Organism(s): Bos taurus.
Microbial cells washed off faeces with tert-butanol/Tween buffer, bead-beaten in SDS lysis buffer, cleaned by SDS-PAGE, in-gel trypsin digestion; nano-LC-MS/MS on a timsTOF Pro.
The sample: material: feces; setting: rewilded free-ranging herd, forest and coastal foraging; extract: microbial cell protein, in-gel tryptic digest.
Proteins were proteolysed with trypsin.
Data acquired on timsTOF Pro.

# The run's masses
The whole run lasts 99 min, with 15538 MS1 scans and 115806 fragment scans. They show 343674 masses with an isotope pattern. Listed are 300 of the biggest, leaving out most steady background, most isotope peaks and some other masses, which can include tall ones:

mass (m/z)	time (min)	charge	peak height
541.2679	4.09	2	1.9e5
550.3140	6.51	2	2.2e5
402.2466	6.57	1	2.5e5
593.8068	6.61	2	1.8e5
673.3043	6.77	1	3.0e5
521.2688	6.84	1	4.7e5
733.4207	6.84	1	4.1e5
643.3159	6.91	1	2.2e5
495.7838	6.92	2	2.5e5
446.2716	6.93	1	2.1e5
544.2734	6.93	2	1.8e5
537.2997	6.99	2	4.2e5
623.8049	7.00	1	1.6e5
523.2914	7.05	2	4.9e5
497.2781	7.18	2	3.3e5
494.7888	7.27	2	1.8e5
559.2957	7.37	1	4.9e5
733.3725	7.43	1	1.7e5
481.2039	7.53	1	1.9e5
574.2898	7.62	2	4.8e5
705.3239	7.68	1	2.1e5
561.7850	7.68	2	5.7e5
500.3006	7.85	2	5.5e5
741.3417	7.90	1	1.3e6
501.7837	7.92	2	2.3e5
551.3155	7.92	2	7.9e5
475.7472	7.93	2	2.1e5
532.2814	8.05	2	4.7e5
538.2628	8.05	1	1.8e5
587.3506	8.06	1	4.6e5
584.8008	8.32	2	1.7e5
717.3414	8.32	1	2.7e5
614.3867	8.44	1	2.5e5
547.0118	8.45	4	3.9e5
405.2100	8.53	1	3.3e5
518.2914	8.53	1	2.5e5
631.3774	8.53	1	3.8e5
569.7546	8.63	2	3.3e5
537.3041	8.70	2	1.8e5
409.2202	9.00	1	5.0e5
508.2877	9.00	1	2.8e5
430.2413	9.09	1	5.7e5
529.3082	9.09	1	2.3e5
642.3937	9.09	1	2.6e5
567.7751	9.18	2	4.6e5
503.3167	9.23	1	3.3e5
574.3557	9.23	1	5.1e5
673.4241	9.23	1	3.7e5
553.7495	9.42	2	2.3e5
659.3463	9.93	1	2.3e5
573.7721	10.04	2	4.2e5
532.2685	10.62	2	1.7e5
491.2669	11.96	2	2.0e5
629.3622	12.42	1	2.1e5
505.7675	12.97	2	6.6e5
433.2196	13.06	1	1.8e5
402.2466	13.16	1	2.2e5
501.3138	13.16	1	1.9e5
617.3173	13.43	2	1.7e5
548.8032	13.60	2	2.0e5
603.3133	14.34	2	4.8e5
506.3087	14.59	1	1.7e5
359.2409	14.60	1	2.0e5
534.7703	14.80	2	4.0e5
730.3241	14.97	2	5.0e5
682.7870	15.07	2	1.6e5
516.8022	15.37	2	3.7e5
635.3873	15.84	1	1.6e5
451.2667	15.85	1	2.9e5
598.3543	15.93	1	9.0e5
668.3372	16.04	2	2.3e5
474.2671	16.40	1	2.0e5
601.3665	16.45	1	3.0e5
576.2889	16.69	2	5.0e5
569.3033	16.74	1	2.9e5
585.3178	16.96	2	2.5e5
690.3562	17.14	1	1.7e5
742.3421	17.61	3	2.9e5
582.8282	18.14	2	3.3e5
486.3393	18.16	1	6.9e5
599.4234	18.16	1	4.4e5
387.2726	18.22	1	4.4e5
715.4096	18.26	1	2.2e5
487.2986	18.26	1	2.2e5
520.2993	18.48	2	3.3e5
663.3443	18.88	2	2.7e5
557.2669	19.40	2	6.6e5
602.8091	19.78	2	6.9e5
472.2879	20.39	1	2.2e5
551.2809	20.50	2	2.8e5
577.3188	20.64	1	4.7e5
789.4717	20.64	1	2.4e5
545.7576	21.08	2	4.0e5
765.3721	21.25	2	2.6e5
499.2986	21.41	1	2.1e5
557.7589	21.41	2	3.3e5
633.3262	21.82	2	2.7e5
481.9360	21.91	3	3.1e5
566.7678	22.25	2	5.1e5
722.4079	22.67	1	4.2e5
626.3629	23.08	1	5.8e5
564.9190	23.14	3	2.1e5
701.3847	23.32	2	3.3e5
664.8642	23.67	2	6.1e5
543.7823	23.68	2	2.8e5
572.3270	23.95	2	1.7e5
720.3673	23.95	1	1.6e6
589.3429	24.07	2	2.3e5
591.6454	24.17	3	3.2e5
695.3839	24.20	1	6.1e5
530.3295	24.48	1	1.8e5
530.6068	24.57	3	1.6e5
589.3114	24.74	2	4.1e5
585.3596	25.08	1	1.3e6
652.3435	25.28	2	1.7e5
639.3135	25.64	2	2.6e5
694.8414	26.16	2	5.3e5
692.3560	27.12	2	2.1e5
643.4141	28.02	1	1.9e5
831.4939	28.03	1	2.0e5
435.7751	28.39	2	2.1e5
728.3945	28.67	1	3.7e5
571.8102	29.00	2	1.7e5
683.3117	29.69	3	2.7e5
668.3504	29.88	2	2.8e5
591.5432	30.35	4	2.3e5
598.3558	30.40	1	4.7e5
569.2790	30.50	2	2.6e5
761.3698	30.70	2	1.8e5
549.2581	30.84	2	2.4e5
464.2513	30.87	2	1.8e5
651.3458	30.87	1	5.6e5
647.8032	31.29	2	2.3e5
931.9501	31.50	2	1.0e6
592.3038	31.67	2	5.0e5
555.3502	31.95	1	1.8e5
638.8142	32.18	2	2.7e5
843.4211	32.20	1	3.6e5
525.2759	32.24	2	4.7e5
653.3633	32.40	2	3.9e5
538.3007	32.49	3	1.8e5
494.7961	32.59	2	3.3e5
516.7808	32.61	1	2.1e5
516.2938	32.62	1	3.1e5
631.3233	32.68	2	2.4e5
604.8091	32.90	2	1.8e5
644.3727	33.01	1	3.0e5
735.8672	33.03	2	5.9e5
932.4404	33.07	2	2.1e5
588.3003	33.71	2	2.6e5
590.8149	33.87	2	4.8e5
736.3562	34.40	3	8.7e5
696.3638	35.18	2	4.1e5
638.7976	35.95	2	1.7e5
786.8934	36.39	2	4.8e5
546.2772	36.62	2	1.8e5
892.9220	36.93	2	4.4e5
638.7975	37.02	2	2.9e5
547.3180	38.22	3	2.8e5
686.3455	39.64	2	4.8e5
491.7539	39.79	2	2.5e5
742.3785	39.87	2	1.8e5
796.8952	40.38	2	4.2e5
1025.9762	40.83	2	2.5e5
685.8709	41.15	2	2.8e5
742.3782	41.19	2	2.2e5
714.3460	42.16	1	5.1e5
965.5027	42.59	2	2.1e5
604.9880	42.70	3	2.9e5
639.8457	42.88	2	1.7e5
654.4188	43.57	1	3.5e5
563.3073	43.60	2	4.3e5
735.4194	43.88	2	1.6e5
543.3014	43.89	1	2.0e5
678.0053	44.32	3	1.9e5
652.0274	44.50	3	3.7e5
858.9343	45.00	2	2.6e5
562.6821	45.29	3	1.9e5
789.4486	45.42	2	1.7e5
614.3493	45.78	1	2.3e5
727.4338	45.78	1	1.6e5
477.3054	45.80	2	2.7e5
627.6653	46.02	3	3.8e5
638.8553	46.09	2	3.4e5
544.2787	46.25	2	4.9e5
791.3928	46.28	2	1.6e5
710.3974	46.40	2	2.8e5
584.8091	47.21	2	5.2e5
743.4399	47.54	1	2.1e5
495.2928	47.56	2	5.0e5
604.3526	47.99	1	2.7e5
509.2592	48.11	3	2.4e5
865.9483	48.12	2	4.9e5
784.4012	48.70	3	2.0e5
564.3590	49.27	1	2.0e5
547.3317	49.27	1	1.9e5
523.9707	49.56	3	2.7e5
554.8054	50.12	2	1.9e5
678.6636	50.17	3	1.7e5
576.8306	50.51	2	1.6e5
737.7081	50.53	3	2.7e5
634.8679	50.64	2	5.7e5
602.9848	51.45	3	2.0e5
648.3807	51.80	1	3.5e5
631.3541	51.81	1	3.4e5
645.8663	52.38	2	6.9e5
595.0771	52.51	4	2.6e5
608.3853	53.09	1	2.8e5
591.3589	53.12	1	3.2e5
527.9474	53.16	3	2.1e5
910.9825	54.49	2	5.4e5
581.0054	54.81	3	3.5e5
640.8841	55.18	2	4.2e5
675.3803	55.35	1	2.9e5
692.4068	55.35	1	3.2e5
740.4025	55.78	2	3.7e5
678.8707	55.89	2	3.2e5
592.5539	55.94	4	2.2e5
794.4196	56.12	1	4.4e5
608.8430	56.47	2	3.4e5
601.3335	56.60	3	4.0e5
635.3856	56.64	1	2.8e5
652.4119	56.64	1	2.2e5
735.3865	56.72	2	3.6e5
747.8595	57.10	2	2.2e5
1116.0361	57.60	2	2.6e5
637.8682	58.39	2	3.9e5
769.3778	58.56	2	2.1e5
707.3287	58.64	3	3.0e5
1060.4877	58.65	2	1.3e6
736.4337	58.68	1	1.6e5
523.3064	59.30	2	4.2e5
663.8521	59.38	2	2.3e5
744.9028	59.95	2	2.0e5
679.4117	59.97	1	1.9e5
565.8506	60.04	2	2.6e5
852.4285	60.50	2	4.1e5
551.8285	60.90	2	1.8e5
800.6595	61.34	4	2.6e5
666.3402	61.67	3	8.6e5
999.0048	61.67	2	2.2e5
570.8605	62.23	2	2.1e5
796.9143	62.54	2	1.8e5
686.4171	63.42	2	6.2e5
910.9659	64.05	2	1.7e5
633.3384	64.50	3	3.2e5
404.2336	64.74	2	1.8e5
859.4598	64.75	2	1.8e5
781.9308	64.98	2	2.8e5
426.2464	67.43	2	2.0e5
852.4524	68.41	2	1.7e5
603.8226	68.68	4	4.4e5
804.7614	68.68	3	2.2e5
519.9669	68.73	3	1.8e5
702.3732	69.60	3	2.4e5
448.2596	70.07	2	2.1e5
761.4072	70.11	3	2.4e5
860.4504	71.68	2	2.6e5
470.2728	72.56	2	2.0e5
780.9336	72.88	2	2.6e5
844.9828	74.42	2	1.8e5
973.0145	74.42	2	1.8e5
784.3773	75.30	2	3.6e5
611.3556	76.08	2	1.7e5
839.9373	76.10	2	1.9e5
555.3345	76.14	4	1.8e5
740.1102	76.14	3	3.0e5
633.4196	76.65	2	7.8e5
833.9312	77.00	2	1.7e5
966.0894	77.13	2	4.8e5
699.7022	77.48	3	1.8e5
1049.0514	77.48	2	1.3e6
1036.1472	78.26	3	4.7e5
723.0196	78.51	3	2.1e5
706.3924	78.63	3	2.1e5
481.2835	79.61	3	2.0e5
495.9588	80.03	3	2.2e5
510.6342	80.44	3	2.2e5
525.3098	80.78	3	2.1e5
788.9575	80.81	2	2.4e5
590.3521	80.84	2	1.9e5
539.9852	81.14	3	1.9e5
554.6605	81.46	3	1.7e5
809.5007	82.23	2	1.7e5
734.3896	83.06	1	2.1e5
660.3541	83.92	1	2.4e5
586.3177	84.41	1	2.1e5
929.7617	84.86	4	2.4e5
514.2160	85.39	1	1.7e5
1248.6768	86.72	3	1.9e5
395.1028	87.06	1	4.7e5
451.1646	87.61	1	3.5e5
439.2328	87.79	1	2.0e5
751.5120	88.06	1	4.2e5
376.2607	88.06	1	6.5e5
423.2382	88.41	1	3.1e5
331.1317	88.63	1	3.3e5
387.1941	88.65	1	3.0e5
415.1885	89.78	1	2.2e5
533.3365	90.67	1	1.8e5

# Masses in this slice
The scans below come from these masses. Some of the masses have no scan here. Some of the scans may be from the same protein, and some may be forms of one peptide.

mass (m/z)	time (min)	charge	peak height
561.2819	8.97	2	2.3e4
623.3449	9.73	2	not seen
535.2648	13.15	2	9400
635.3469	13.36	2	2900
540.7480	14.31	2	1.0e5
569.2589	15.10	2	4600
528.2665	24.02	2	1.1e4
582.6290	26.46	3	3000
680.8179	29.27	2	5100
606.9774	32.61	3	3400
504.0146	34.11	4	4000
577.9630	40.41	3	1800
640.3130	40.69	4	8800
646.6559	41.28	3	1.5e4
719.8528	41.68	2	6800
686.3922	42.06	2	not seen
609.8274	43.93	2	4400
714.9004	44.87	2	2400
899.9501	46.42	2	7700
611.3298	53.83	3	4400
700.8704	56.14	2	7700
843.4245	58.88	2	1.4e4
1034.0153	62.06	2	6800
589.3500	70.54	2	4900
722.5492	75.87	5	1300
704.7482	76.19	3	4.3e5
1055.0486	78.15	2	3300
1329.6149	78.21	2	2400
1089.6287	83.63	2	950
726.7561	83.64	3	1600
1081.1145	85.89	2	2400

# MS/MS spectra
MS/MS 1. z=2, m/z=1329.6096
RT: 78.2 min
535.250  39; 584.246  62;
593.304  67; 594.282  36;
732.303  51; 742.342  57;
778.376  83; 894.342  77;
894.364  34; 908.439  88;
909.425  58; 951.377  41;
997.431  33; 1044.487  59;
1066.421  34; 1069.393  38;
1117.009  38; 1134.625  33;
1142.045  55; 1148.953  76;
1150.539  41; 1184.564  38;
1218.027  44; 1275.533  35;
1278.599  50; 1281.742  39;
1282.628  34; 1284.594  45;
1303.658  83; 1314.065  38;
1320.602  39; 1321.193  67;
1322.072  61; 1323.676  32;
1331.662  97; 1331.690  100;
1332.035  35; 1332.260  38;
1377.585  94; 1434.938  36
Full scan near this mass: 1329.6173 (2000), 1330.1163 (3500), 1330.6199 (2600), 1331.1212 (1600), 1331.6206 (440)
Sequences that fit:
1. GSYFEYFGDPLTPYLPAM[Oxidation]PSSFR (strong, 90%)
Source protein: Aminopeptidase NAALADL1 (NAALADL1, A6QPB7)
Interpreted peaks: 584.246 b5 | 593.304 y5 | 894.364 b7 | 908.439 y8 | 951.377 b8 | 1066.421 b9 | 1184.564 y10 | 1320.602 p-H2O²⁺ | 1377.585 b12

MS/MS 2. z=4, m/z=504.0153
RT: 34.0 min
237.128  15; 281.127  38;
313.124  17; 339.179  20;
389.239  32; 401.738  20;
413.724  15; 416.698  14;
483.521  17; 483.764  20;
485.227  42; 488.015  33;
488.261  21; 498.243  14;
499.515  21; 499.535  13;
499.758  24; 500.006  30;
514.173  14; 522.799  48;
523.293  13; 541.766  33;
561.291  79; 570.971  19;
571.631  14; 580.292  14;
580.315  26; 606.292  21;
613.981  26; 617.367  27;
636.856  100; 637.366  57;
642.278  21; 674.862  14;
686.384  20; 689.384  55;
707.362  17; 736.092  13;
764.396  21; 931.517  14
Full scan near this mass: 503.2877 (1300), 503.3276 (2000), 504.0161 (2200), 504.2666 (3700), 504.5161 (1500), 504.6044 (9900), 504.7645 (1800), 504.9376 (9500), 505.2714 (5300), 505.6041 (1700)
Sequences that fit:
1. HDM[Oxidation]NKVLDLELKGDIEK (very strong, 99%)
Source protein: Annexin A1 (ANXA1, P46193)
Interpreted peaks: 313.124 b5-NH3²⁺ | 389.239 y3 | 401.738 y7²⁺ | 485.227 b8²⁺ | 488.015 p-CH4SO⁴⁺ | 488.261 p-CH4SO⁴⁺ iso1 | 499.515 p-H2O⁴⁺ | 499.758 p-NH3⁴⁺ | 500.006 p-NH3⁴⁺ iso1 | 514.173 b4 | 522.799 y9²⁺ | 541.766 b9²⁺ | 561.291 y5 | 580.315 y10²⁺ | 606.292 b10²⁺ | 636.856 y11²⁺ | 642.278 b5 | 686.384 y12²⁺ | 689.384 y6 | 931.517 y8

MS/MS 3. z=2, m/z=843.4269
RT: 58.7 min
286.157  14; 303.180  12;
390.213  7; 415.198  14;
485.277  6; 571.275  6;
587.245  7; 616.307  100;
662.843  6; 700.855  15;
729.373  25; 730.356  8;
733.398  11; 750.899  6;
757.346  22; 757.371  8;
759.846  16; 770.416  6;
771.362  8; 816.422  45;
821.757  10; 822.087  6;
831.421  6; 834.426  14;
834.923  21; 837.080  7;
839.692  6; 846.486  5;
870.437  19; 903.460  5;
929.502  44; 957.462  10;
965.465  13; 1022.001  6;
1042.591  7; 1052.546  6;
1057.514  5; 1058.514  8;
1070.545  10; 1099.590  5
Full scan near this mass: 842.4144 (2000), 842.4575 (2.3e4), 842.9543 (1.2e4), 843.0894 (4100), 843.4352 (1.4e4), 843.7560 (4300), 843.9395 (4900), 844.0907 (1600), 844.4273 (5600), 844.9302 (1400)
Sequences that fit:
1. WVEGDGILSLPEGTGR (very strong, 99%)
Source protein: Polyunsaturated fatty acid lipoxygenase ALOX15 (ALOX15, P27479)
Interpreted peaks: 286.157 b2 | 390.213 y4 | 415.198 b3 | 587.245 b5 | 616.307 y6 | 700.855 y14²⁺ | 757.346 b7 | 816.422 y8 | 834.426 p-H2O²⁺ | 834.923 p-NH3²⁺ | 870.437 b8 | 929.502 y9 | 957.462 b9 | 1042.591 y10 | 1052.546 b10-H2O | 1070.545 b10 | 1099.590 y11

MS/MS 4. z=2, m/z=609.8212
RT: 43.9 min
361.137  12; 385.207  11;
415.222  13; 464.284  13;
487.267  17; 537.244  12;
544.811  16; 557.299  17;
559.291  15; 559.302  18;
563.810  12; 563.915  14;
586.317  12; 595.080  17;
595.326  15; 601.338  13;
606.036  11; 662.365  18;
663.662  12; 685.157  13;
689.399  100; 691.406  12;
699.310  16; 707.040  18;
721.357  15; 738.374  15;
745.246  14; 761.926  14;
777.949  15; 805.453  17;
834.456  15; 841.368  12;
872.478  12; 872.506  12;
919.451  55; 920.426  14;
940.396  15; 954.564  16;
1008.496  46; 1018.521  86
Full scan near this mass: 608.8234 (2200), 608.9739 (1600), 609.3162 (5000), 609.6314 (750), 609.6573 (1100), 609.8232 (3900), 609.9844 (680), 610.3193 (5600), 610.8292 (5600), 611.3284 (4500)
Sequences that fit:
1. TVVDDPQGLFK (very strong, 99%)
Source protein: Polyunsaturated fatty acid lipoxygenase ALOX15 (ALOX15, P27479)
Interpreted peaks: 415.222 b4 | 464.284 y4 | 559.302 y10²⁺ | 689.399 y6 | 919.451 y8 | 1018.521 y9

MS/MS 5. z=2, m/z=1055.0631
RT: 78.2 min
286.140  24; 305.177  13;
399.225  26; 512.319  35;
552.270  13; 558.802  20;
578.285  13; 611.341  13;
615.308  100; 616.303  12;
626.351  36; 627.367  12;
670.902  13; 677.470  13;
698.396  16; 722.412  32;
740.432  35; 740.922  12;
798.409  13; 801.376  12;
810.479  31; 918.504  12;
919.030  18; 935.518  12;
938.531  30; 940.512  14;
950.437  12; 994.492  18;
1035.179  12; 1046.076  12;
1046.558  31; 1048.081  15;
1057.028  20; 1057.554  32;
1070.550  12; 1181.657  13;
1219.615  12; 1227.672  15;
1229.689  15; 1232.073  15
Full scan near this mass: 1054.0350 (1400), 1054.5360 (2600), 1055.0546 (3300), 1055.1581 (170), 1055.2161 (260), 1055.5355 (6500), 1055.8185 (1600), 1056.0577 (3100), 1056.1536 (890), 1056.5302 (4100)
Sequences that fit:
1. DGLILNIAGATINDLPVDER (strong, 90%)
Source protein: Polyunsaturated fatty acid lipoxygenase ALOX15 (ALOX15, P27479)
Interpreted peaks: 286.140 b3 | 399.225 b4 | 615.308 y5 | 626.351 b6 | 722.412 b7-NH3 | 810.479 b8 | 938.531 b10 | 1046.558 p-NH3²⁺ | 1070.550 y9

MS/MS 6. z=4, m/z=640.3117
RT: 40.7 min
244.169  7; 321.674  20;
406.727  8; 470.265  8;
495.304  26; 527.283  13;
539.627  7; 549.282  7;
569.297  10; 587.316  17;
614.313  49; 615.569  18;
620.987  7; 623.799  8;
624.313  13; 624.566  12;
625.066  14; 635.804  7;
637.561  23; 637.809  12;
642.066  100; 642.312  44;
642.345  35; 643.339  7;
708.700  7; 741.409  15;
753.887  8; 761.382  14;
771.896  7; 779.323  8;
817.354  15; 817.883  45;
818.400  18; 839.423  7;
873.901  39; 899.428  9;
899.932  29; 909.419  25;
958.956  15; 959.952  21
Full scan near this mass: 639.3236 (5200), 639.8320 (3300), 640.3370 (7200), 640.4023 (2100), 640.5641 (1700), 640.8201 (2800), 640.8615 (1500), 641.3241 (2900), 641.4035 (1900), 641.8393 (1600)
Sequences that fit:
1. RQPIM[Oxidation]VALGQHEEEYFSGPEPK (strong, 90%)
Source protein: Polyunsaturated fatty acid lipoxygenase ALOX15 (ALOX15, P27479)
Interpreted peaks: 244.169 y2 | 321.674 b5²⁺ | 406.727 b7²⁺ | 470.265 y4 | 495.304 b4 | 527.283 y5 | 614.313 y6 | 624.313 p-CH4SO⁴⁺ | 624.566 p-CH4SO⁴⁺ iso1 | 635.804 p-H2O⁴⁺ | 642.345 b5 | 741.409 b6 | 761.382 y7 | 817.354 y14²⁺ | 873.901 y15²⁺ | 899.428 b15²⁺ | 909.419 y16²⁺ | 958.956 y17²⁺

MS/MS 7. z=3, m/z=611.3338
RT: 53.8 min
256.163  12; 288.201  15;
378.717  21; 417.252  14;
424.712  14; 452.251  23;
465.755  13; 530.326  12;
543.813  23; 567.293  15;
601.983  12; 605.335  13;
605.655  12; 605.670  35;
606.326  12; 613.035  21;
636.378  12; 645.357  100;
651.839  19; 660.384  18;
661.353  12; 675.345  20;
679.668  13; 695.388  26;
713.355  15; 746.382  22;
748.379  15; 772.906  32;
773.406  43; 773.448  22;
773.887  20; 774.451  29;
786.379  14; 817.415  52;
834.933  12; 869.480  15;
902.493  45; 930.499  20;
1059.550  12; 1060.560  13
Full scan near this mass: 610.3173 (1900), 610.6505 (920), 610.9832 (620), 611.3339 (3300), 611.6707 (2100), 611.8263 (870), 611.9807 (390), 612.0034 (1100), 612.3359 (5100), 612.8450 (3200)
Sequences that fit:
1. FREELAALEKDIEIR (very strong, 99%)
Source protein: Polyunsaturated fatty acid lipoxygenase ALOX15 (ALOX15, P27479)
Interpreted peaks: 256.163 internal-LAA | 288.201 y2 | 378.717 y6-NH3²⁺ | 417.252 y3 | 465.755 b8²⁺ | 530.326 y4 | 543.813 y9²⁺ | 605.335 p-H2O³⁺ | 605.655 p-NH3³⁺ | 645.357 y5 | 651.839 b11²⁺ | 675.345 b5 | 746.382 b6 | 772.906 b13²⁺ | 773.406 b13²⁺ iso1 | 773.448 y6 | 817.415 b7 | 902.493 y7 | 930.499 b8 | 1059.550 b9 | 1060.560 b9 iso1

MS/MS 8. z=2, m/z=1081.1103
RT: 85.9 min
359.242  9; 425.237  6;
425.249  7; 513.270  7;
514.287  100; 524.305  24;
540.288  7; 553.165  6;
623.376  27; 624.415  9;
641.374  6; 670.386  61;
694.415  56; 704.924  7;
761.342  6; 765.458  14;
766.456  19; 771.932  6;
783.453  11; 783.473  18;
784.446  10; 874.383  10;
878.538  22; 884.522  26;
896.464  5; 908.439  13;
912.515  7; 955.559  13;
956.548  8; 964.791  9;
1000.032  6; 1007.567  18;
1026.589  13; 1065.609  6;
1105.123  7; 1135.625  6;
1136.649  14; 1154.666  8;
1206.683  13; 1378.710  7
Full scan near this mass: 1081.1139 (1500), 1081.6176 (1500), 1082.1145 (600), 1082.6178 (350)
Sequences that fit:
1. [Gln->pyro-Glu]-QLSIVVAALEGAAATLRPVADL (very strong, 99%)
Source protein: Aminopeptidase NAALADL1 (NAALADL1, A6QPB7)
Interpreted peaks: 425.237 b4 | 514.287 y5 | 524.305 b5 | 623.376 b6 | 670.386 y6 | 694.415 b7 | 765.458 b8 | 766.456 y7-NH3 | 783.473 y7 | 878.538 b9 | 884.522 y8 | 955.559 y9 | 1007.567 b10 | 1026.589 y10 | 1135.625 b12 | 1136.649 y12-H2O | 1154.666 y12 | 1206.683 b13

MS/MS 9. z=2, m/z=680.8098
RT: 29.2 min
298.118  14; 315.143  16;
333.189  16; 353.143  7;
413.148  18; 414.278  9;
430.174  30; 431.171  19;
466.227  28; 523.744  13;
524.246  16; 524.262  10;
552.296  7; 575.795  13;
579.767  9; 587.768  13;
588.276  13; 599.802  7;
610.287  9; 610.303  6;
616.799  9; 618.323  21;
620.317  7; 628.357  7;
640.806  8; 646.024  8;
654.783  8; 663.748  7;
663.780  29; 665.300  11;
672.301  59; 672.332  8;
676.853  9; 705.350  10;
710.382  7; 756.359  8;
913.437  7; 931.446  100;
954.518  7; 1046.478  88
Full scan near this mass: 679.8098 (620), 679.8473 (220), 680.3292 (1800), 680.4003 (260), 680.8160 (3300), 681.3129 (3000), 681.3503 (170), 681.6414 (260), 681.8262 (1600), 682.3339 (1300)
Sequences that fit:
1. WQDPESGLDSAR (very strong, 99%)
Source protein: Aminopeptidase NAALADL1 (NAALADL1, A6QPB7)
Interpreted peaks: 298.118 b2-NH3 | 315.143 b2 | 333.189 y3 | 413.148 b3-NH3 | 430.174 b3 | 466.227 y9²⁺ | 523.744 y10²⁺ | 524.246 y10²⁺ iso1 | 587.768 y11²⁺ | 618.323 y6 | 672.301 p-NH3²⁺ | 705.350 y7 | 913.437 y9-H2O | 931.446 y9 | 1046.478 y10

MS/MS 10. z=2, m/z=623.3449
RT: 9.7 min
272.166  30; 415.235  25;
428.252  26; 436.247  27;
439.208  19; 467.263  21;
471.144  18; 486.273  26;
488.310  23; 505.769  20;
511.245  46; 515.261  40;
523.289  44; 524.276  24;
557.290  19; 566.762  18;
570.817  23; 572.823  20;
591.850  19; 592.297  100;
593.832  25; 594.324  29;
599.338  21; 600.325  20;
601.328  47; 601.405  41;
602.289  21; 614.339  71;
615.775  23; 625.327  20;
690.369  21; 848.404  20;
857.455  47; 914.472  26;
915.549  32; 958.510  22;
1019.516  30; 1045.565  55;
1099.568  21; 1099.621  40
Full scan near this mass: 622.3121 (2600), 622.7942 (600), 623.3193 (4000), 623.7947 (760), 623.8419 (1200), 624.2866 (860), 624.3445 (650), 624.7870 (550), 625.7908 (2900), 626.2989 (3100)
Sequences that fit:
1. TVASGGREVIEK (strong, 90%)
Source protein: Myosin IG (MYO1G, A0A3Q1LLG5)
Interpreted peaks: 488.310 y4 | 523.289 y10²⁺ | 572.823 y11²⁺ | 599.338 y5-H2O | 600.325 y5-NH3 | 614.339 p-H2O²⁺ | 857.455 b9 | 1045.565 y10 | 1099.568 b11

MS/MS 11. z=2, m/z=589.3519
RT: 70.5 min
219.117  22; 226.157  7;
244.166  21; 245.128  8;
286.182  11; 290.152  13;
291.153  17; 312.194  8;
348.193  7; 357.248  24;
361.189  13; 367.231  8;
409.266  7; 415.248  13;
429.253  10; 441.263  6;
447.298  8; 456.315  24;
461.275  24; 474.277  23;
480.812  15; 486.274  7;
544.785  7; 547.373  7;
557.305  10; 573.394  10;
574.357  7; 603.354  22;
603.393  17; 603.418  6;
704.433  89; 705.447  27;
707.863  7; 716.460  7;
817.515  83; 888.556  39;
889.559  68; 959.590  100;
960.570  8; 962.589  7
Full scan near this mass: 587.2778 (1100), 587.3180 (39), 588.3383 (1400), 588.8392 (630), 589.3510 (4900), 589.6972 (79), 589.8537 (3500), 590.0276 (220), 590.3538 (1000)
Sequences that fit:
1. NVFITILTTR (weak, 40%)
2. something unlisted (weak, 60%)
Source protein: Annexin A1 (ANXA1, P46193), if the peptide is right
Interpreted peaks: 361.189 b3 | 409.266 y7²⁺ | 474.277 b4 | 557.305 b5-H2O | 603.393 y5 | 704.433 y6 | 817.515 y7

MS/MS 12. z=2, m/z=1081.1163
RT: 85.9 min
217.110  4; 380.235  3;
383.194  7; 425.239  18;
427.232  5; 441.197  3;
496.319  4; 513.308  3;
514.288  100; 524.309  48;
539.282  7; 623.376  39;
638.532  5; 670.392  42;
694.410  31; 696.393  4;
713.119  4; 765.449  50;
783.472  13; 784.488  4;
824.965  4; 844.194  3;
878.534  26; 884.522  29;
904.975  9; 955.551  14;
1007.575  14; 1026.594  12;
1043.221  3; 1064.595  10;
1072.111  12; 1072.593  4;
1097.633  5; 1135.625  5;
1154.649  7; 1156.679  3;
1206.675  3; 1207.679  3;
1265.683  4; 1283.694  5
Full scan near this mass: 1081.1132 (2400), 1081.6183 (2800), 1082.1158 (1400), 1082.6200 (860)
Same precursor as scan 8 and at about the same time. Shared peaks include scan 8's b13, y5, y6, y7, y8, y9, y10 and y12.
Sequences that fit:
1. [Gln->pyro-Glu]-QLSIVVAALEGAAATLRPVADL (very strong, 99%)
Source protein: Aminopeptidase NAALADL1 (NAALADL1, A6QPB7)
Interpreted peaks: 383.194 internal-PVAD | 425.239 b4 | 514.288 y5 | 524.309 b5 | 623.376 b6 | 670.392 y6 | 694.410 b7 | 765.449 b8 | 783.472 y7 | 878.534 b9 | 884.522 y8 | 955.551 y9 | 1007.575 b10 | 1026.594 y10 | 1064.595 b11 | 1072.111 p-H2O²⁺ | 1072.593 p-NH3²⁺ | 1097.633 y11 | 1135.625 b12 | 1154.649 y12 | 1206.675 b13 | 1207.679 b13 iso1 | 1265.683 y13-H2O | 1283.694 y13

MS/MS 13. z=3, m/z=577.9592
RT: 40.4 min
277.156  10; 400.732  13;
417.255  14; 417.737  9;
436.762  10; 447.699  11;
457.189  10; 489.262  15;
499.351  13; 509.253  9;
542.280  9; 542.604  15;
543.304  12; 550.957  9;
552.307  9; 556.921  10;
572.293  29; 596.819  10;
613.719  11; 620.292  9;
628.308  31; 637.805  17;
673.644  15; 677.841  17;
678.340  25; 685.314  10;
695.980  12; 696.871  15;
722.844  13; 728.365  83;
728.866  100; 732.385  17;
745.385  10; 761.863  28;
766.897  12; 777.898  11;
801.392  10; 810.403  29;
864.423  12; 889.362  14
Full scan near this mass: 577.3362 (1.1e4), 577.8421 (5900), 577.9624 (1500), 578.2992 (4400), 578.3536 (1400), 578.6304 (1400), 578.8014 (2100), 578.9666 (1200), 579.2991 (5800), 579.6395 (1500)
Sequences that fit:
1. LYTVDYLSNM[Oxidation]VGGRK (strong, 90%)
Source protein: Bleomycin hydrolase (BLMH, A0AAA9S1Z8)
Interpreted peaks: 277.156 b2 | 417.255 y4 | 489.262 y9²⁺ | 572.293 p-NH3³⁺ | 628.308 y11²⁺ | 677.841 y12²⁺ | 678.340 y12²⁺ iso1 | 728.365 y13²⁺ | 728.866 y13²⁺ iso1 | 801.392 y14-NH3²⁺ | 864.423 y8

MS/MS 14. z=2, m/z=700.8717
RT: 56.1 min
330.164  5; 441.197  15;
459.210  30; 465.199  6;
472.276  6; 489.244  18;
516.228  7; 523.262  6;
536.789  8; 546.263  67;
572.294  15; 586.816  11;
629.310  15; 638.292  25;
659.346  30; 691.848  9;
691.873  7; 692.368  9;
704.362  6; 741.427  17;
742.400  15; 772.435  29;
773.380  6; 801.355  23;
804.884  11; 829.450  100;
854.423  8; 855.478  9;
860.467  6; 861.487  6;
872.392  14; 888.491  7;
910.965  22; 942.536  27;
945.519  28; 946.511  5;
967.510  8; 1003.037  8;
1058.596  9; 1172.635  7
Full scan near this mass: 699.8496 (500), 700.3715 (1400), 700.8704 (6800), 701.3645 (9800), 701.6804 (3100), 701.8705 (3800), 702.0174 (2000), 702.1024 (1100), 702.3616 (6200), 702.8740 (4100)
Sequences that fit:
1. DITEIGLLGAQDR (very strong, 99%)
Source protein: Polyunsaturated fatty acid lipoxygenase ALOX15 (ALOX15, P27479)
Interpreted peaks: 330.164 b3 | 441.197 b4-H2O | 459.210 b4 | 489.244 y4 | 546.263 y5 | 572.294 b5 | 586.816 y11²⁺ | 629.310 b6 | 659.346 y6 | 691.873 p-H2O²⁺ | 692.368 p-NH3²⁺ | 742.400 b7 | 772.435 y7 | 829.450 y8 | 855.478 b8 | 942.536 y9 | 1172.635 y11

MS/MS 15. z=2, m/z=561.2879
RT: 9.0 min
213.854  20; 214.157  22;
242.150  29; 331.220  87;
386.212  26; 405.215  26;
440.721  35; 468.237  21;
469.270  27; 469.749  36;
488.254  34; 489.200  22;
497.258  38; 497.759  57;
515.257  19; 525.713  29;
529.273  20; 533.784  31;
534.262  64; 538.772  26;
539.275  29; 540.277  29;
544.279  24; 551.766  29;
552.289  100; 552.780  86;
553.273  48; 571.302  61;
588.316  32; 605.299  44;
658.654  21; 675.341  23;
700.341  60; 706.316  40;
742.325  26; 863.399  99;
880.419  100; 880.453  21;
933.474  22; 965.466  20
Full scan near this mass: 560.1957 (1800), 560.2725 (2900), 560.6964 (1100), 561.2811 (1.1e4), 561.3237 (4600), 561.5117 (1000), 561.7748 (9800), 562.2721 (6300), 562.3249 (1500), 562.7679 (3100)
Sequences that fit:
1. [Carbamidomethyl]-ALYEAGERR (strong, 90%)
Source protein: Annexin A1 (ANXA1, P46193)
Interpreted peaks: 214.157 a2 | 242.150 b2 | 331.220 y2 | 405.215 b3 | 440.721 y7²⁺ | 488.254 y8-H2O²⁺ | 497.258 y8²⁺ | 534.262 b4 | 552.289 p-H2O²⁺ | 552.780 p-NH3²⁺ | 571.302 y5-NH3 | 588.316 y5 | 605.299 b5 | 700.341 y6-NH3 | 863.399 y7-NH3 | 880.419 y7

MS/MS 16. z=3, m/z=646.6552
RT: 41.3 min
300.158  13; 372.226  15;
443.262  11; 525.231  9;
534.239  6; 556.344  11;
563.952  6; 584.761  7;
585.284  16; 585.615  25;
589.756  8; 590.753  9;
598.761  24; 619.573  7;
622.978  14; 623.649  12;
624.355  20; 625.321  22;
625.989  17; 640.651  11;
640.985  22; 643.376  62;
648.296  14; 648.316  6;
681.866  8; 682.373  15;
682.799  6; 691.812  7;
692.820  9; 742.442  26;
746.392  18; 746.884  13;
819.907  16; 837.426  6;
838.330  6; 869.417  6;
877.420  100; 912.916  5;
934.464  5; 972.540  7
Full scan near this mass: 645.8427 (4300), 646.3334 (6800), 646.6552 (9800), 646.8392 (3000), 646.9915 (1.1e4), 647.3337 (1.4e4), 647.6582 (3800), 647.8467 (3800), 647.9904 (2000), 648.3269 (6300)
Sequences that fit:
1. ALDM[Oxidation]EDFKTEVSIAPGAK (very strong, 99%)
Source protein: Inter-alpha-trypsin inhibitor heavy chain 2 (ITIH2, A0AAA9RW75)
Interpreted peaks: 300.158 b3 | 372.226 y4 | 443.262 y5 | 525.231 b9-H2O²⁺ | 534.239 b9²⁺ | 556.344 y6 | 585.284 y16³⁺ | 585.615 y16³⁺ iso1 | 589.756 b10-H2O²⁺ | 598.761 b10²⁺ | 622.978 y17³⁺ | 624.355 y12²⁺ | 625.321 p-CH4SO³⁺ | 640.651 p-H2O³⁺ | 640.985 p-NH3³⁺ | 643.376 y7 | 648.296 b11²⁺ | 681.866 y13²⁺ | 682.799 b12-H2O²⁺ | 691.812 b12²⁺ | 742.442 y8 | 746.392 y14²⁺ | 819.907 y15²⁺ | 838.330 b7 | 877.420 y16²⁺ | 972.540 y10

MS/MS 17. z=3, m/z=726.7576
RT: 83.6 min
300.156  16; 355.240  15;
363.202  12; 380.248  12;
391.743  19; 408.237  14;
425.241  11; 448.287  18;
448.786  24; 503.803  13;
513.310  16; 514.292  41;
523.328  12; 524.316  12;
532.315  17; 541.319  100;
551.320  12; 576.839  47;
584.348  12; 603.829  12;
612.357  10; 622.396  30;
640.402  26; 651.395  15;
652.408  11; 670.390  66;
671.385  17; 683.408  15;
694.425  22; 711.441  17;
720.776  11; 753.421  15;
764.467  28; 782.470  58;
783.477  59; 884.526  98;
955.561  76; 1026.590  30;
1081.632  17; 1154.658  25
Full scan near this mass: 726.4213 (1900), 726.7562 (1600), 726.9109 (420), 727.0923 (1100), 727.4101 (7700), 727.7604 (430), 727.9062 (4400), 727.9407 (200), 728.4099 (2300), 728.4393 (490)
Compared with scan 12, the neutral mass is about 17.03 Da heavier. Shared peaks include scan 12's y5, y6, y7, y8, y9, y10 and y12. Shifted by that mass: that scan's b6 to 640.402, b7 to 711.441, b8 to 782.470, b11 to 1081.632.
Sequences that fit:
1. QLSIVVAALEGAAATLRPVADL (very strong, 99%)
Source protein: Aminopeptidase NAALADL1 (NAALADL1, A6QPB7)
Interpreted peaks: 300.156 y3-H2O | 425.241 b4-NH3 | 514.292 y5 | 523.328 b5-H2O | 524.316 b5-NH3 | 622.396 b6-H2O | 640.402 b6 | 670.390 y6 | 694.425 b7-NH3 | 711.441 b7 | 764.467 b8-H2O | 782.470 b8 | 783.477 y7 | 884.526 y8 | 955.561 y9 | 1026.590 y10 | 1081.632 b11 | 1154.658 y12

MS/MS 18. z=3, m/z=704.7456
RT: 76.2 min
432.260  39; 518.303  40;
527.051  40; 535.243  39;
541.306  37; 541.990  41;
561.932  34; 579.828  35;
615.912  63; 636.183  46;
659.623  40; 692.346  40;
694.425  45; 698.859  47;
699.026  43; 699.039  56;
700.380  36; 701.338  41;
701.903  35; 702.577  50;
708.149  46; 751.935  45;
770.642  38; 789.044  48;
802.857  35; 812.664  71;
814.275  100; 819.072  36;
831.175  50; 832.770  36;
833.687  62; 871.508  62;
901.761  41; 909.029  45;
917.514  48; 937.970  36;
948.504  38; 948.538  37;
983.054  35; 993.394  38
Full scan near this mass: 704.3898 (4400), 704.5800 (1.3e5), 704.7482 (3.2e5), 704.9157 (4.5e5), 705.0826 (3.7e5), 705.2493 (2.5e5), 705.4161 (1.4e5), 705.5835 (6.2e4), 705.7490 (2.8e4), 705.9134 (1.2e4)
Sequences that fit: no confident match

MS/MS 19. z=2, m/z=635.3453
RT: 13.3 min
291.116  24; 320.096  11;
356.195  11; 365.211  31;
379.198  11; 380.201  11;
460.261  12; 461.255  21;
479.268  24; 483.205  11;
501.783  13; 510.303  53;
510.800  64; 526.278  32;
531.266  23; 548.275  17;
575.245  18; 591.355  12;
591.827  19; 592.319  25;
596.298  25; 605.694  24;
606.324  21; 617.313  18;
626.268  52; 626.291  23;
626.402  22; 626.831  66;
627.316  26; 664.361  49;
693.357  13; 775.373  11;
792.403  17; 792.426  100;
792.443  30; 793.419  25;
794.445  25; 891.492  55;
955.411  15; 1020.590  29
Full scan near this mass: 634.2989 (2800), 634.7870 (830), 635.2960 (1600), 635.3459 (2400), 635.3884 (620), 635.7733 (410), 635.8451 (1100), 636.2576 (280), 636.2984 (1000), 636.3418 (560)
Sequences that fit:
1. SYKVQSTITSR (very strong, 99%)
Source protein: Inter-alpha-trypsin inhibitor heavy chain 2 (ITIH2, A0AAA9RW75)
Interpreted peaks: 379.198 b3 | 501.783 y9-NH3²⁺ | 591.827 y10²⁺ | 606.324 b5 | 626.831 p-NH3²⁺ | 664.361 y6 | 693.357 b6 | 792.426 y7 | 891.492 y8

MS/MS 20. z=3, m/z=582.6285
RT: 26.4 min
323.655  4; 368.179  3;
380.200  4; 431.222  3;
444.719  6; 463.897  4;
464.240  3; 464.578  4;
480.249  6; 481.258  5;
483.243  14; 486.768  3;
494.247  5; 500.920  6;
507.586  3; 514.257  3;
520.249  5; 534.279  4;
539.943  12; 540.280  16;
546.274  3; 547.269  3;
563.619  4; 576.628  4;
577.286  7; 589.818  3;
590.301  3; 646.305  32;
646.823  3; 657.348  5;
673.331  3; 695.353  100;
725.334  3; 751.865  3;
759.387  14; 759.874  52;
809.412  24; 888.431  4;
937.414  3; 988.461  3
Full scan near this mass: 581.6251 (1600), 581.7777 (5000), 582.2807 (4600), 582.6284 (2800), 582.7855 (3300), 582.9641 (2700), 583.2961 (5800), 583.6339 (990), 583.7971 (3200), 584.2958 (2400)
Sequences that fit:
1. GAVEPDRYVLYGNHR (very strong, 99%)
Source protein: Aminopeptidase NAALADL1 (NAALADL1, A6QPB7)
Interpreted peaks: 323.655 y5²⁺ | 380.200 y6²⁺ | 444.719 b8²⁺ | 483.243 y4 | 494.247 b9²⁺ | 539.943 y13³⁺ | 540.280 y13³⁺ iso1 | 563.619 y14³⁺ | 576.628 p-H2O³⁺ | 646.305 y5 | 646.823 y10²⁺ | 695.353 y11²⁺ | 759.387 y6 | 759.874 y12²⁺ | 809.412 y13²⁺ | 888.431 b8

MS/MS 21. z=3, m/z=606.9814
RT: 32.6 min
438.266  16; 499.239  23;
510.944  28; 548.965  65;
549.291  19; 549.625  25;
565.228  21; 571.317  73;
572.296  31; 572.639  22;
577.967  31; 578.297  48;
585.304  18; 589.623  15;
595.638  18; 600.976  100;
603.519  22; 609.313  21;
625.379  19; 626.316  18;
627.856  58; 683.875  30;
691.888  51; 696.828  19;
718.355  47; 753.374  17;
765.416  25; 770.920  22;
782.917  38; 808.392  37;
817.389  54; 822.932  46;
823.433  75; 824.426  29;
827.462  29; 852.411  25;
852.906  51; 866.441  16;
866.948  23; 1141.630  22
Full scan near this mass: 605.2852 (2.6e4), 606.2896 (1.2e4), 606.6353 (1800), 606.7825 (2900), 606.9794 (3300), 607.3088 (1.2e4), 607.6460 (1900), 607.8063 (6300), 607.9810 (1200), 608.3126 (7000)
Sequences that fit:
1. SSDFQLHELHSHLLR (very strong, 99%)
Source protein: Polyunsaturated fatty acid lipoxygenase ALOX15 (ALOX15, P27479)
Interpreted peaks: 438.266 y7²⁺ | 565.228 b5 | 571.317 y9²⁺ | 577.967 y14³⁺ | 578.297 y14³⁺ iso1 | 600.976 p-H2O³⁺ | 625.379 y5 | 627.856 y10²⁺ | 691.888 y11²⁺ | 765.416 y12²⁺ | 822.932 y13²⁺ | 823.433 y13²⁺ iso1 | 866.441 y14²⁺ | 866.948 y14²⁺ iso1 | 1141.630 y9

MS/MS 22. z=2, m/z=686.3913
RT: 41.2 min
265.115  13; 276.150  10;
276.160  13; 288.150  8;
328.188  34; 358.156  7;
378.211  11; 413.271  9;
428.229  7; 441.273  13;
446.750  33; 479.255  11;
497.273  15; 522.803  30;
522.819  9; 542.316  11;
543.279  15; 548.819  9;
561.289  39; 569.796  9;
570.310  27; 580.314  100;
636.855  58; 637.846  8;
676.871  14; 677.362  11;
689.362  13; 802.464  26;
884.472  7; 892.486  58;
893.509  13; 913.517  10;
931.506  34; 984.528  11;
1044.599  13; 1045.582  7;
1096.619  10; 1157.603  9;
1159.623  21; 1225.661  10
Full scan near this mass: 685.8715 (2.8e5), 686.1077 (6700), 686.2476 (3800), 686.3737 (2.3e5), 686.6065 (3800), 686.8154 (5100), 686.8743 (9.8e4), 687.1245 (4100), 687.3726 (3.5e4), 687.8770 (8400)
Compared with scan 2, the neutral mass is about 641.26 Da lighter. Shared peaks include scan 2's y5, y8, y9²⁺, y10²⁺ and y11²⁺.
Sequences that fit:
1. VLDLELKGDIEK (very strong, 99%)
Source protein: Annexin A1 (ANXA1, P46193)
Interpreted peaks: 276.160 y2 | 328.188 b3 | 441.273 b4 | 522.803 y9²⁺ | 542.316 a5 | 543.279 y5-H2O | 548.819 b10²⁺ | 561.289 y5 | 570.310 b5 | 580.314 y10²⁺ | 636.855 y11²⁺ | 802.464 y7 | 931.506 y8 | 1044.599 y9 | 1096.619 b10 | 1159.623 y10 | 1225.661 b11

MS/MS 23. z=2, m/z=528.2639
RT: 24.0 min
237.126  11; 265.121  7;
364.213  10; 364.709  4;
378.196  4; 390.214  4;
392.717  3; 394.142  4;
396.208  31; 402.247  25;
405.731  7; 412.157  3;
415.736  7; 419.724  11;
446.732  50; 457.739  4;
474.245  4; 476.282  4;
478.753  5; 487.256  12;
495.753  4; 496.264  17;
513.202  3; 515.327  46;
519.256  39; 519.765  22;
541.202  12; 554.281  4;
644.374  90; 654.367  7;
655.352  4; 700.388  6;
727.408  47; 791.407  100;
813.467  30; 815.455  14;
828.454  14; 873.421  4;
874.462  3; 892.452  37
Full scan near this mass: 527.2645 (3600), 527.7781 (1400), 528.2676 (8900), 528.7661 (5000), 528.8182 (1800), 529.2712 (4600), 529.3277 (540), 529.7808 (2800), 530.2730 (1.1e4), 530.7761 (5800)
Sequences that fit:
1. YTM[Oxidation]EINIR (very strong, 99%)
Source protein: Polyunsaturated fatty acid lipoxygenase ALOX15 (ALOX15, P27479)
Interpreted peaks: 237.126 a2 | 265.121 b2 | 394.142 b3-H2O | 396.208 y6²⁺ | 402.247 y3 | 412.157 b3 | 446.732 y7²⁺ | 496.264 p-CH4SO²⁺ | 513.202 a4 | 515.327 y4 | 519.256 p-H2O²⁺ | 541.202 b4 | 644.374 y5 | 727.408 y6-CH4SO | 791.407 y6 | 828.454 y7-CH4SO | 874.462 y7-H2O | 892.452 y7

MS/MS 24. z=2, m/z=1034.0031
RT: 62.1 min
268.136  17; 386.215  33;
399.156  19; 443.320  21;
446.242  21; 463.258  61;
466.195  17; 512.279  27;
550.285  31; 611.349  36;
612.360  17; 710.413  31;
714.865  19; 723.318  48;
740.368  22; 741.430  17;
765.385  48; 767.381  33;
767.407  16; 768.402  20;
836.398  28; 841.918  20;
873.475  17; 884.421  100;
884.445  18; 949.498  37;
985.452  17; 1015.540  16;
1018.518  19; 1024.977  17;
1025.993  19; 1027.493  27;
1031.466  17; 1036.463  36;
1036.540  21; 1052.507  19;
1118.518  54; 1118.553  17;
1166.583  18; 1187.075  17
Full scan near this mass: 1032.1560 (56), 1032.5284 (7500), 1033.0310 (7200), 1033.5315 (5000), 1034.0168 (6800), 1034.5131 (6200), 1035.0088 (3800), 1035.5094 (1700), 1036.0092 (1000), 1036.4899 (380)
Sequences that fit:
1. TTEYEVLLSFPSGEQPNR (strong, 90%)
Source protein: Aminopeptidase NAALADL1 (NAALADL1, A6QPB7)
Interpreted peaks: 386.215 y3 | 723.318 b6 | 836.398 b7 | 884.421 y8 | 949.498 b8 | 1018.518 b9-H2O | 1036.540 b9 | 1118.518 y10

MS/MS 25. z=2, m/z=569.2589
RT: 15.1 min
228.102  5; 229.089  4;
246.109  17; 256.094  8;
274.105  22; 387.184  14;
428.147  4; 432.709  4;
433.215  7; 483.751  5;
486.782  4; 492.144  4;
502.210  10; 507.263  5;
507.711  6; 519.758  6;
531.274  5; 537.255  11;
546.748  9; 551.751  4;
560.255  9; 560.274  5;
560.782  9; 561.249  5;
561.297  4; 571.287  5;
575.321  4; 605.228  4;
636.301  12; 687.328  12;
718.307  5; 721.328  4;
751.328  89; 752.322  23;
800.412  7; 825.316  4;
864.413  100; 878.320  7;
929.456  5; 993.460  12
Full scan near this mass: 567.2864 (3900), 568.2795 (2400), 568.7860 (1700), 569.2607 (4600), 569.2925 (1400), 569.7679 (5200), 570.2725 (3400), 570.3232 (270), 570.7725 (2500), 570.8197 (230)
Sequences that fit:
1. [Carbamidomethyl]-SEIDM[Oxidation]NDIK (strong, 85%)
2. something unlisted (very weak, 15%)
Source protein: Annexin A1 (ANXA1, P46193)
Interpreted peaks: 246.109 a2 | 256.094 b2-H2O | 274.105 b2 | 387.184 b3 | 432.709 y7²⁺ | 502.210 b4 | 537.255 p-CH4SO²⁺ | 560.255 p-H2O²⁺ | 636.301 y5 | 687.328 y6-CH4SO | 751.328 y6 | 800.412 y7-CH4SO | 864.413 y7 | 878.320 b7 | 929.456 y8-CH4SO | 993.460 y8

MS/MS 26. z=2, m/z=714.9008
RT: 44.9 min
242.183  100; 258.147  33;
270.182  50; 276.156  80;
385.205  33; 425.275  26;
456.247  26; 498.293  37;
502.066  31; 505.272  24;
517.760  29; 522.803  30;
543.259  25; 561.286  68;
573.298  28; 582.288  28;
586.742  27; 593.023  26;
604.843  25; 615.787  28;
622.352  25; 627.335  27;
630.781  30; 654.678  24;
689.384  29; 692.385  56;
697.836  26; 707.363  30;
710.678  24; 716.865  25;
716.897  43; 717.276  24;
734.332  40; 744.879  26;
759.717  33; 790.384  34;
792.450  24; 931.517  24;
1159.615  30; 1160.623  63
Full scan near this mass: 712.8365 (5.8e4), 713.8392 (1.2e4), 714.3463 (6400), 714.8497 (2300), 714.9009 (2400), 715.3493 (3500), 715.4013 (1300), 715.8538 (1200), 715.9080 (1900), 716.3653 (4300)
Against scan 22, this peptide measures about 57.02 Da heavier. Recurring here: that scan's y2, y5, y8, y9²⁺ and y10. Moved by the same mass: that scan's b3 to 385.205, b4 to 498.293, b5 to 627.335.
Sequences that fit:
1. [Carbamidomethyl]-VLDLELKGDIEK (moderate, 70%)
2. something unlisted (very weak, 30%)
Source protein: Annexin A1 (ANXA1, P46193), if the peptide is right
Interpreted peaks: 242.183 a2 | 258.147 y2-H2O | 270.182 b2 | 276.156 y2 | 385.205 b3 | 498.293 b4 | 522.803 y9²⁺ | 561.286 y5 | 627.335 b5 | 689.384 y6 | 931.517 y8 | 1159.615 y10

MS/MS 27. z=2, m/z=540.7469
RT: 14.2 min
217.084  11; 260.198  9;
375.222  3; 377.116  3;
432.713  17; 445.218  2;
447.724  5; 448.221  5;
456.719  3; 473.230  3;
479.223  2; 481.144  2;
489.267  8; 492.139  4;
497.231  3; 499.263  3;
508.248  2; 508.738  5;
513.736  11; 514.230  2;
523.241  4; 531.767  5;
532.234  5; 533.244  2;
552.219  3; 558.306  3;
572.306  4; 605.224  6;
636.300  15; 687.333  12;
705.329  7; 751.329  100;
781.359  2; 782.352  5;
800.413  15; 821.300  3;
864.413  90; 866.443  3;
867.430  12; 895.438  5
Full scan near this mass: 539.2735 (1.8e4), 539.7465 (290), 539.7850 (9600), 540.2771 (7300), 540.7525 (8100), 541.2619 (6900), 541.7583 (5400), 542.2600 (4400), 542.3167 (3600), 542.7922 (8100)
Compared with scan 25, this peptide measures about 57.02 Da lighter. The peaks in common include scan 25's y5, y6, y7 and y7²⁺. Shifted by that mass: scan 25's b2 to 217.084, b7 to 821.300.
Sequences that fit:
1. SEIDM[Oxidation]NDIK (very strong, 99%)
Source protein: Annexin A1 (ANXA1, P46193)
Interpreted peaks: 217.084 b2 | 260.198 y2 | 375.222 y3 | 432.713 y7²⁺ | 489.267 y4 | 492.139 internal-DM[Oxidation]ND | 497.231 y8²⁺ | 532.234 p-NH3²⁺ | 572.306 y5-CH4SO | 636.300 y5 | 687.333 y6-CH4SO | 751.329 y6 | 800.413 y7-CH4SO | 821.300 b7 | 864.413 y7

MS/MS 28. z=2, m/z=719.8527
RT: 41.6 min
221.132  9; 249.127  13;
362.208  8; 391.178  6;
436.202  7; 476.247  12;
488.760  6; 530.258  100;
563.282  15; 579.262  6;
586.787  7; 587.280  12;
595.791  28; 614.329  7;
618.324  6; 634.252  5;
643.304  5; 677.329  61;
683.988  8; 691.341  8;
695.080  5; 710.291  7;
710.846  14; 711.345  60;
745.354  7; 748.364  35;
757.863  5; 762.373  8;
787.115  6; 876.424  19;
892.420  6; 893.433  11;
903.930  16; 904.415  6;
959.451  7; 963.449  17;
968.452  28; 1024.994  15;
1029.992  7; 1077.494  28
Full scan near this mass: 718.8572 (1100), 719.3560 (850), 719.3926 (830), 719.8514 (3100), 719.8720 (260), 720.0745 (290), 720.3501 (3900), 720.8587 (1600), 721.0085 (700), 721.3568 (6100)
Sequences that fit:
1. TFLNSQAFPEER (very strong, 99%)
Source protein: Aminopeptidase NAALADL1 (NAALADL1, A6QPB7)
Interpreted peaks: 221.132 a2 | 249.127 b2 | 362.208 b3 | 476.247 b4 | 530.258 y4 | 563.282 b5 | 586.787 y10-H2O²⁺ | 587.280 y10-NH3²⁺ | 595.791 y10²⁺ | 677.329 y5 | 691.341 b6 | 710.846 p-H2O²⁺ | 711.345 p-NH3²⁺ | 745.354 b7-NH3 | 748.364 y6 | 762.373 b7 | 876.424 y7 | 892.420 b8-NH3 | 963.449 y8 | 1077.494 y9

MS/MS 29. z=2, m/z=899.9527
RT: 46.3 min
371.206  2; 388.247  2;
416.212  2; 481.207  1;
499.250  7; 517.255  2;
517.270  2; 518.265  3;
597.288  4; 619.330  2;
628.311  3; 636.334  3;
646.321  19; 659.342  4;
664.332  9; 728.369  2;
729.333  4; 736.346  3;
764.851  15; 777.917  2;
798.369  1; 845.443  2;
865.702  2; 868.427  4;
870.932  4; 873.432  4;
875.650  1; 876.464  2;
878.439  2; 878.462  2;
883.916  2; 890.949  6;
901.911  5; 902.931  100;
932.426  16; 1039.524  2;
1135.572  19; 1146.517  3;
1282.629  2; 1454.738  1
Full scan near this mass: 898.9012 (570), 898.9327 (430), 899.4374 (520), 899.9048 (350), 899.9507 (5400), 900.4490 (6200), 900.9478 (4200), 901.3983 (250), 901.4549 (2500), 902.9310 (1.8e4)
Sequences that fit:
1. TGSVATFPGLSNAYSQAK (strong, 90%)
Source protein: Aminopeptidase NAALADL1 (NAALADL1, A6QPB7)
Interpreted peaks: 416.212 b5 | 499.250 b6-H2O | 517.255 b6 | 636.334 a7 | 646.321 b7-H2O | 664.332 b7 | 868.427 y8 | 890.949 p-H2O²⁺ | 1135.572 y11 | 1282.629 y12 | 1454.738 y14

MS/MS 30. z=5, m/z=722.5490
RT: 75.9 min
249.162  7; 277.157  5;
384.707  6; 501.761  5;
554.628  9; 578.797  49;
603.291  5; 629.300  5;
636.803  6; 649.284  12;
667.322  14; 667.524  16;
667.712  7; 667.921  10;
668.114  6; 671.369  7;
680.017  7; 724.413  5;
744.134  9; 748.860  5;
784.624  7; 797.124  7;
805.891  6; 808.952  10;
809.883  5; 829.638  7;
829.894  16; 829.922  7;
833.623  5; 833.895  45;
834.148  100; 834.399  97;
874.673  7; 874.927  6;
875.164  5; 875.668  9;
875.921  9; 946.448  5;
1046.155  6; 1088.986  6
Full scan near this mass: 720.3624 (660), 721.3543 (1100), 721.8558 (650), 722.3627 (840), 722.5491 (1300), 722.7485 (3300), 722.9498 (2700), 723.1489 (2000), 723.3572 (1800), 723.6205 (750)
Sequences that fit:
1. IYPTYHTAFDTFDYVDKFLDPGFSSHQAVAR (weak, 60%)
2. something unlisted (weak, 40%)
Source protein: Aminopeptidase NAALADL1 (NAALADL1, A6QPB7), if the peptide is right
Interpreted peaks: 249.162 a2 | 277.157 b2 | 384.707 y7²⁺ | 501.761 y9²⁺ | 578.797 y11²⁺ | 667.322 y29⁵⁺ | 667.524 y29⁵⁺ iso1

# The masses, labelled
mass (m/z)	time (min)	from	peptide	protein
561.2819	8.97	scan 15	[Carbamidomethyl]-ALYEAGERR	ANXA1
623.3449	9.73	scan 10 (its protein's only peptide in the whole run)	TVASGGREVIEK	MYO1G (rests on one peptide)
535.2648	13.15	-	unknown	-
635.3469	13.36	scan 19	SYKVQSTITSR	ITIH2
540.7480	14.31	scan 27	SEIDM[Oxidation]NDIK	ANXA1
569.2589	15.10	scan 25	[Carbamidomethyl]-SEIDM[Oxidation]NDIK	ANXA1
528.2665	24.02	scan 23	YTM[Oxidation]EINIR	ALOX15
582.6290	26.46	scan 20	GAVEPDRYVLYGNHR	NAALADL1
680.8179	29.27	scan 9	WQDPESGLDSAR	NAALADL1
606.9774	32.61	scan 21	SSDFQLHELHSHLLR	ALOX15
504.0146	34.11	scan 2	HDM[Oxidation]NKVLDLELKGDIEK	ANXA1
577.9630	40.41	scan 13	LYTVDYLSNM[Oxidation]VGGRK	BLMH
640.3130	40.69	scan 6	RQPIM[Oxidation]VALGQHEEEYFSGPEPK	ALOX15
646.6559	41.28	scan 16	ALDM[Oxidation]EDFKTEVSIAPGAK	ITIH2
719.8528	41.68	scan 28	TFLNSQAFPEER	NAALADL1
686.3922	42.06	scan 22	VLDLELKGDIEK	ANXA1
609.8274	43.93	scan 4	TVVDDPQGLFK	ALOX15
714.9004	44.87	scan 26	[Carbamidomethyl]-VLDLELKGDIEK (uncertain)	ANXA1, if the peptide is right
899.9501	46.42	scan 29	TGSVATFPGLSNAYSQAK	NAALADL1
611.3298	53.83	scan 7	FREELAALEKDIEIR	ALOX15
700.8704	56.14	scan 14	DITEIGLLGAQDR	ALOX15
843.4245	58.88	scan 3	WVEGDGILSLPEGTGR	ALOX15
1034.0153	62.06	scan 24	TTEYEVLLSFPSGEQPNR	NAALADL1
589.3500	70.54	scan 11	NVFITILTTR (only a guess)	ANXA1, if the peptide is right
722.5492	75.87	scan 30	IYPTYHTAFDTFDYVDKFLDPGFSSHQAVAR (uncertain)	NAALADL1, if the peptide is right
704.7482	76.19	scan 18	unknown	-
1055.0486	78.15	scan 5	DGLILNIAGATINDLPVDER	ALOX15
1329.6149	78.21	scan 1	GSYFEYFGDPLTPYLPAM[Oxidation]PSSFR	NAALADL1
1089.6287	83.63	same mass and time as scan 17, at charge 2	QLSIVVAALEGAAATLRPVADL	NAALADL1
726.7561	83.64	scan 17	QLSIVVAALEGAAATLRPVADL	NAALADL1
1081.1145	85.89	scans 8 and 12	[Gln->pyro-Glu]-QLSIVVAALEGAAATLRPVADL	NAALADL1

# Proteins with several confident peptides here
- Scans 1, 8, 9, 12, 17, 20, 24, 28 and 29: 7 peptides of Aminopeptidase NAALADL1 (NAALADL1, A6QPB7). These scans cover residues 92-121, 252-274, 360-374, 669-680, 691-708 and 723-744 of its 744 residues. Scan 30 may belong here too.
- Scans 2, 15, 22, 25 and 27: 4 peptides of Annexin A1 (ANXA1, P46193). These scans cover residues 205-213, 246-262 and 304-312 of its 346 residues. Scans 11 and 26 may belong here too.
- Scans 3, 4, 5, 6, 7, 14, 21 and 23: 8 peptides of Polyunsaturated fatty acid lipoxygenase ALOX15 (ALOX15, P27479). These scans cover residues 100-126, 147-166, 350-364, 396-403, 502-514, 600-621 and 627-641 of its 663 residues.
- Scans 16 and 19: 2 peptides of Inter-alpha-trypsin inhibitor heavy chain 2 (ITIH2, A0AAA9RW75). These scans cover residues 147-157 and 232-249 of its 1019 residues.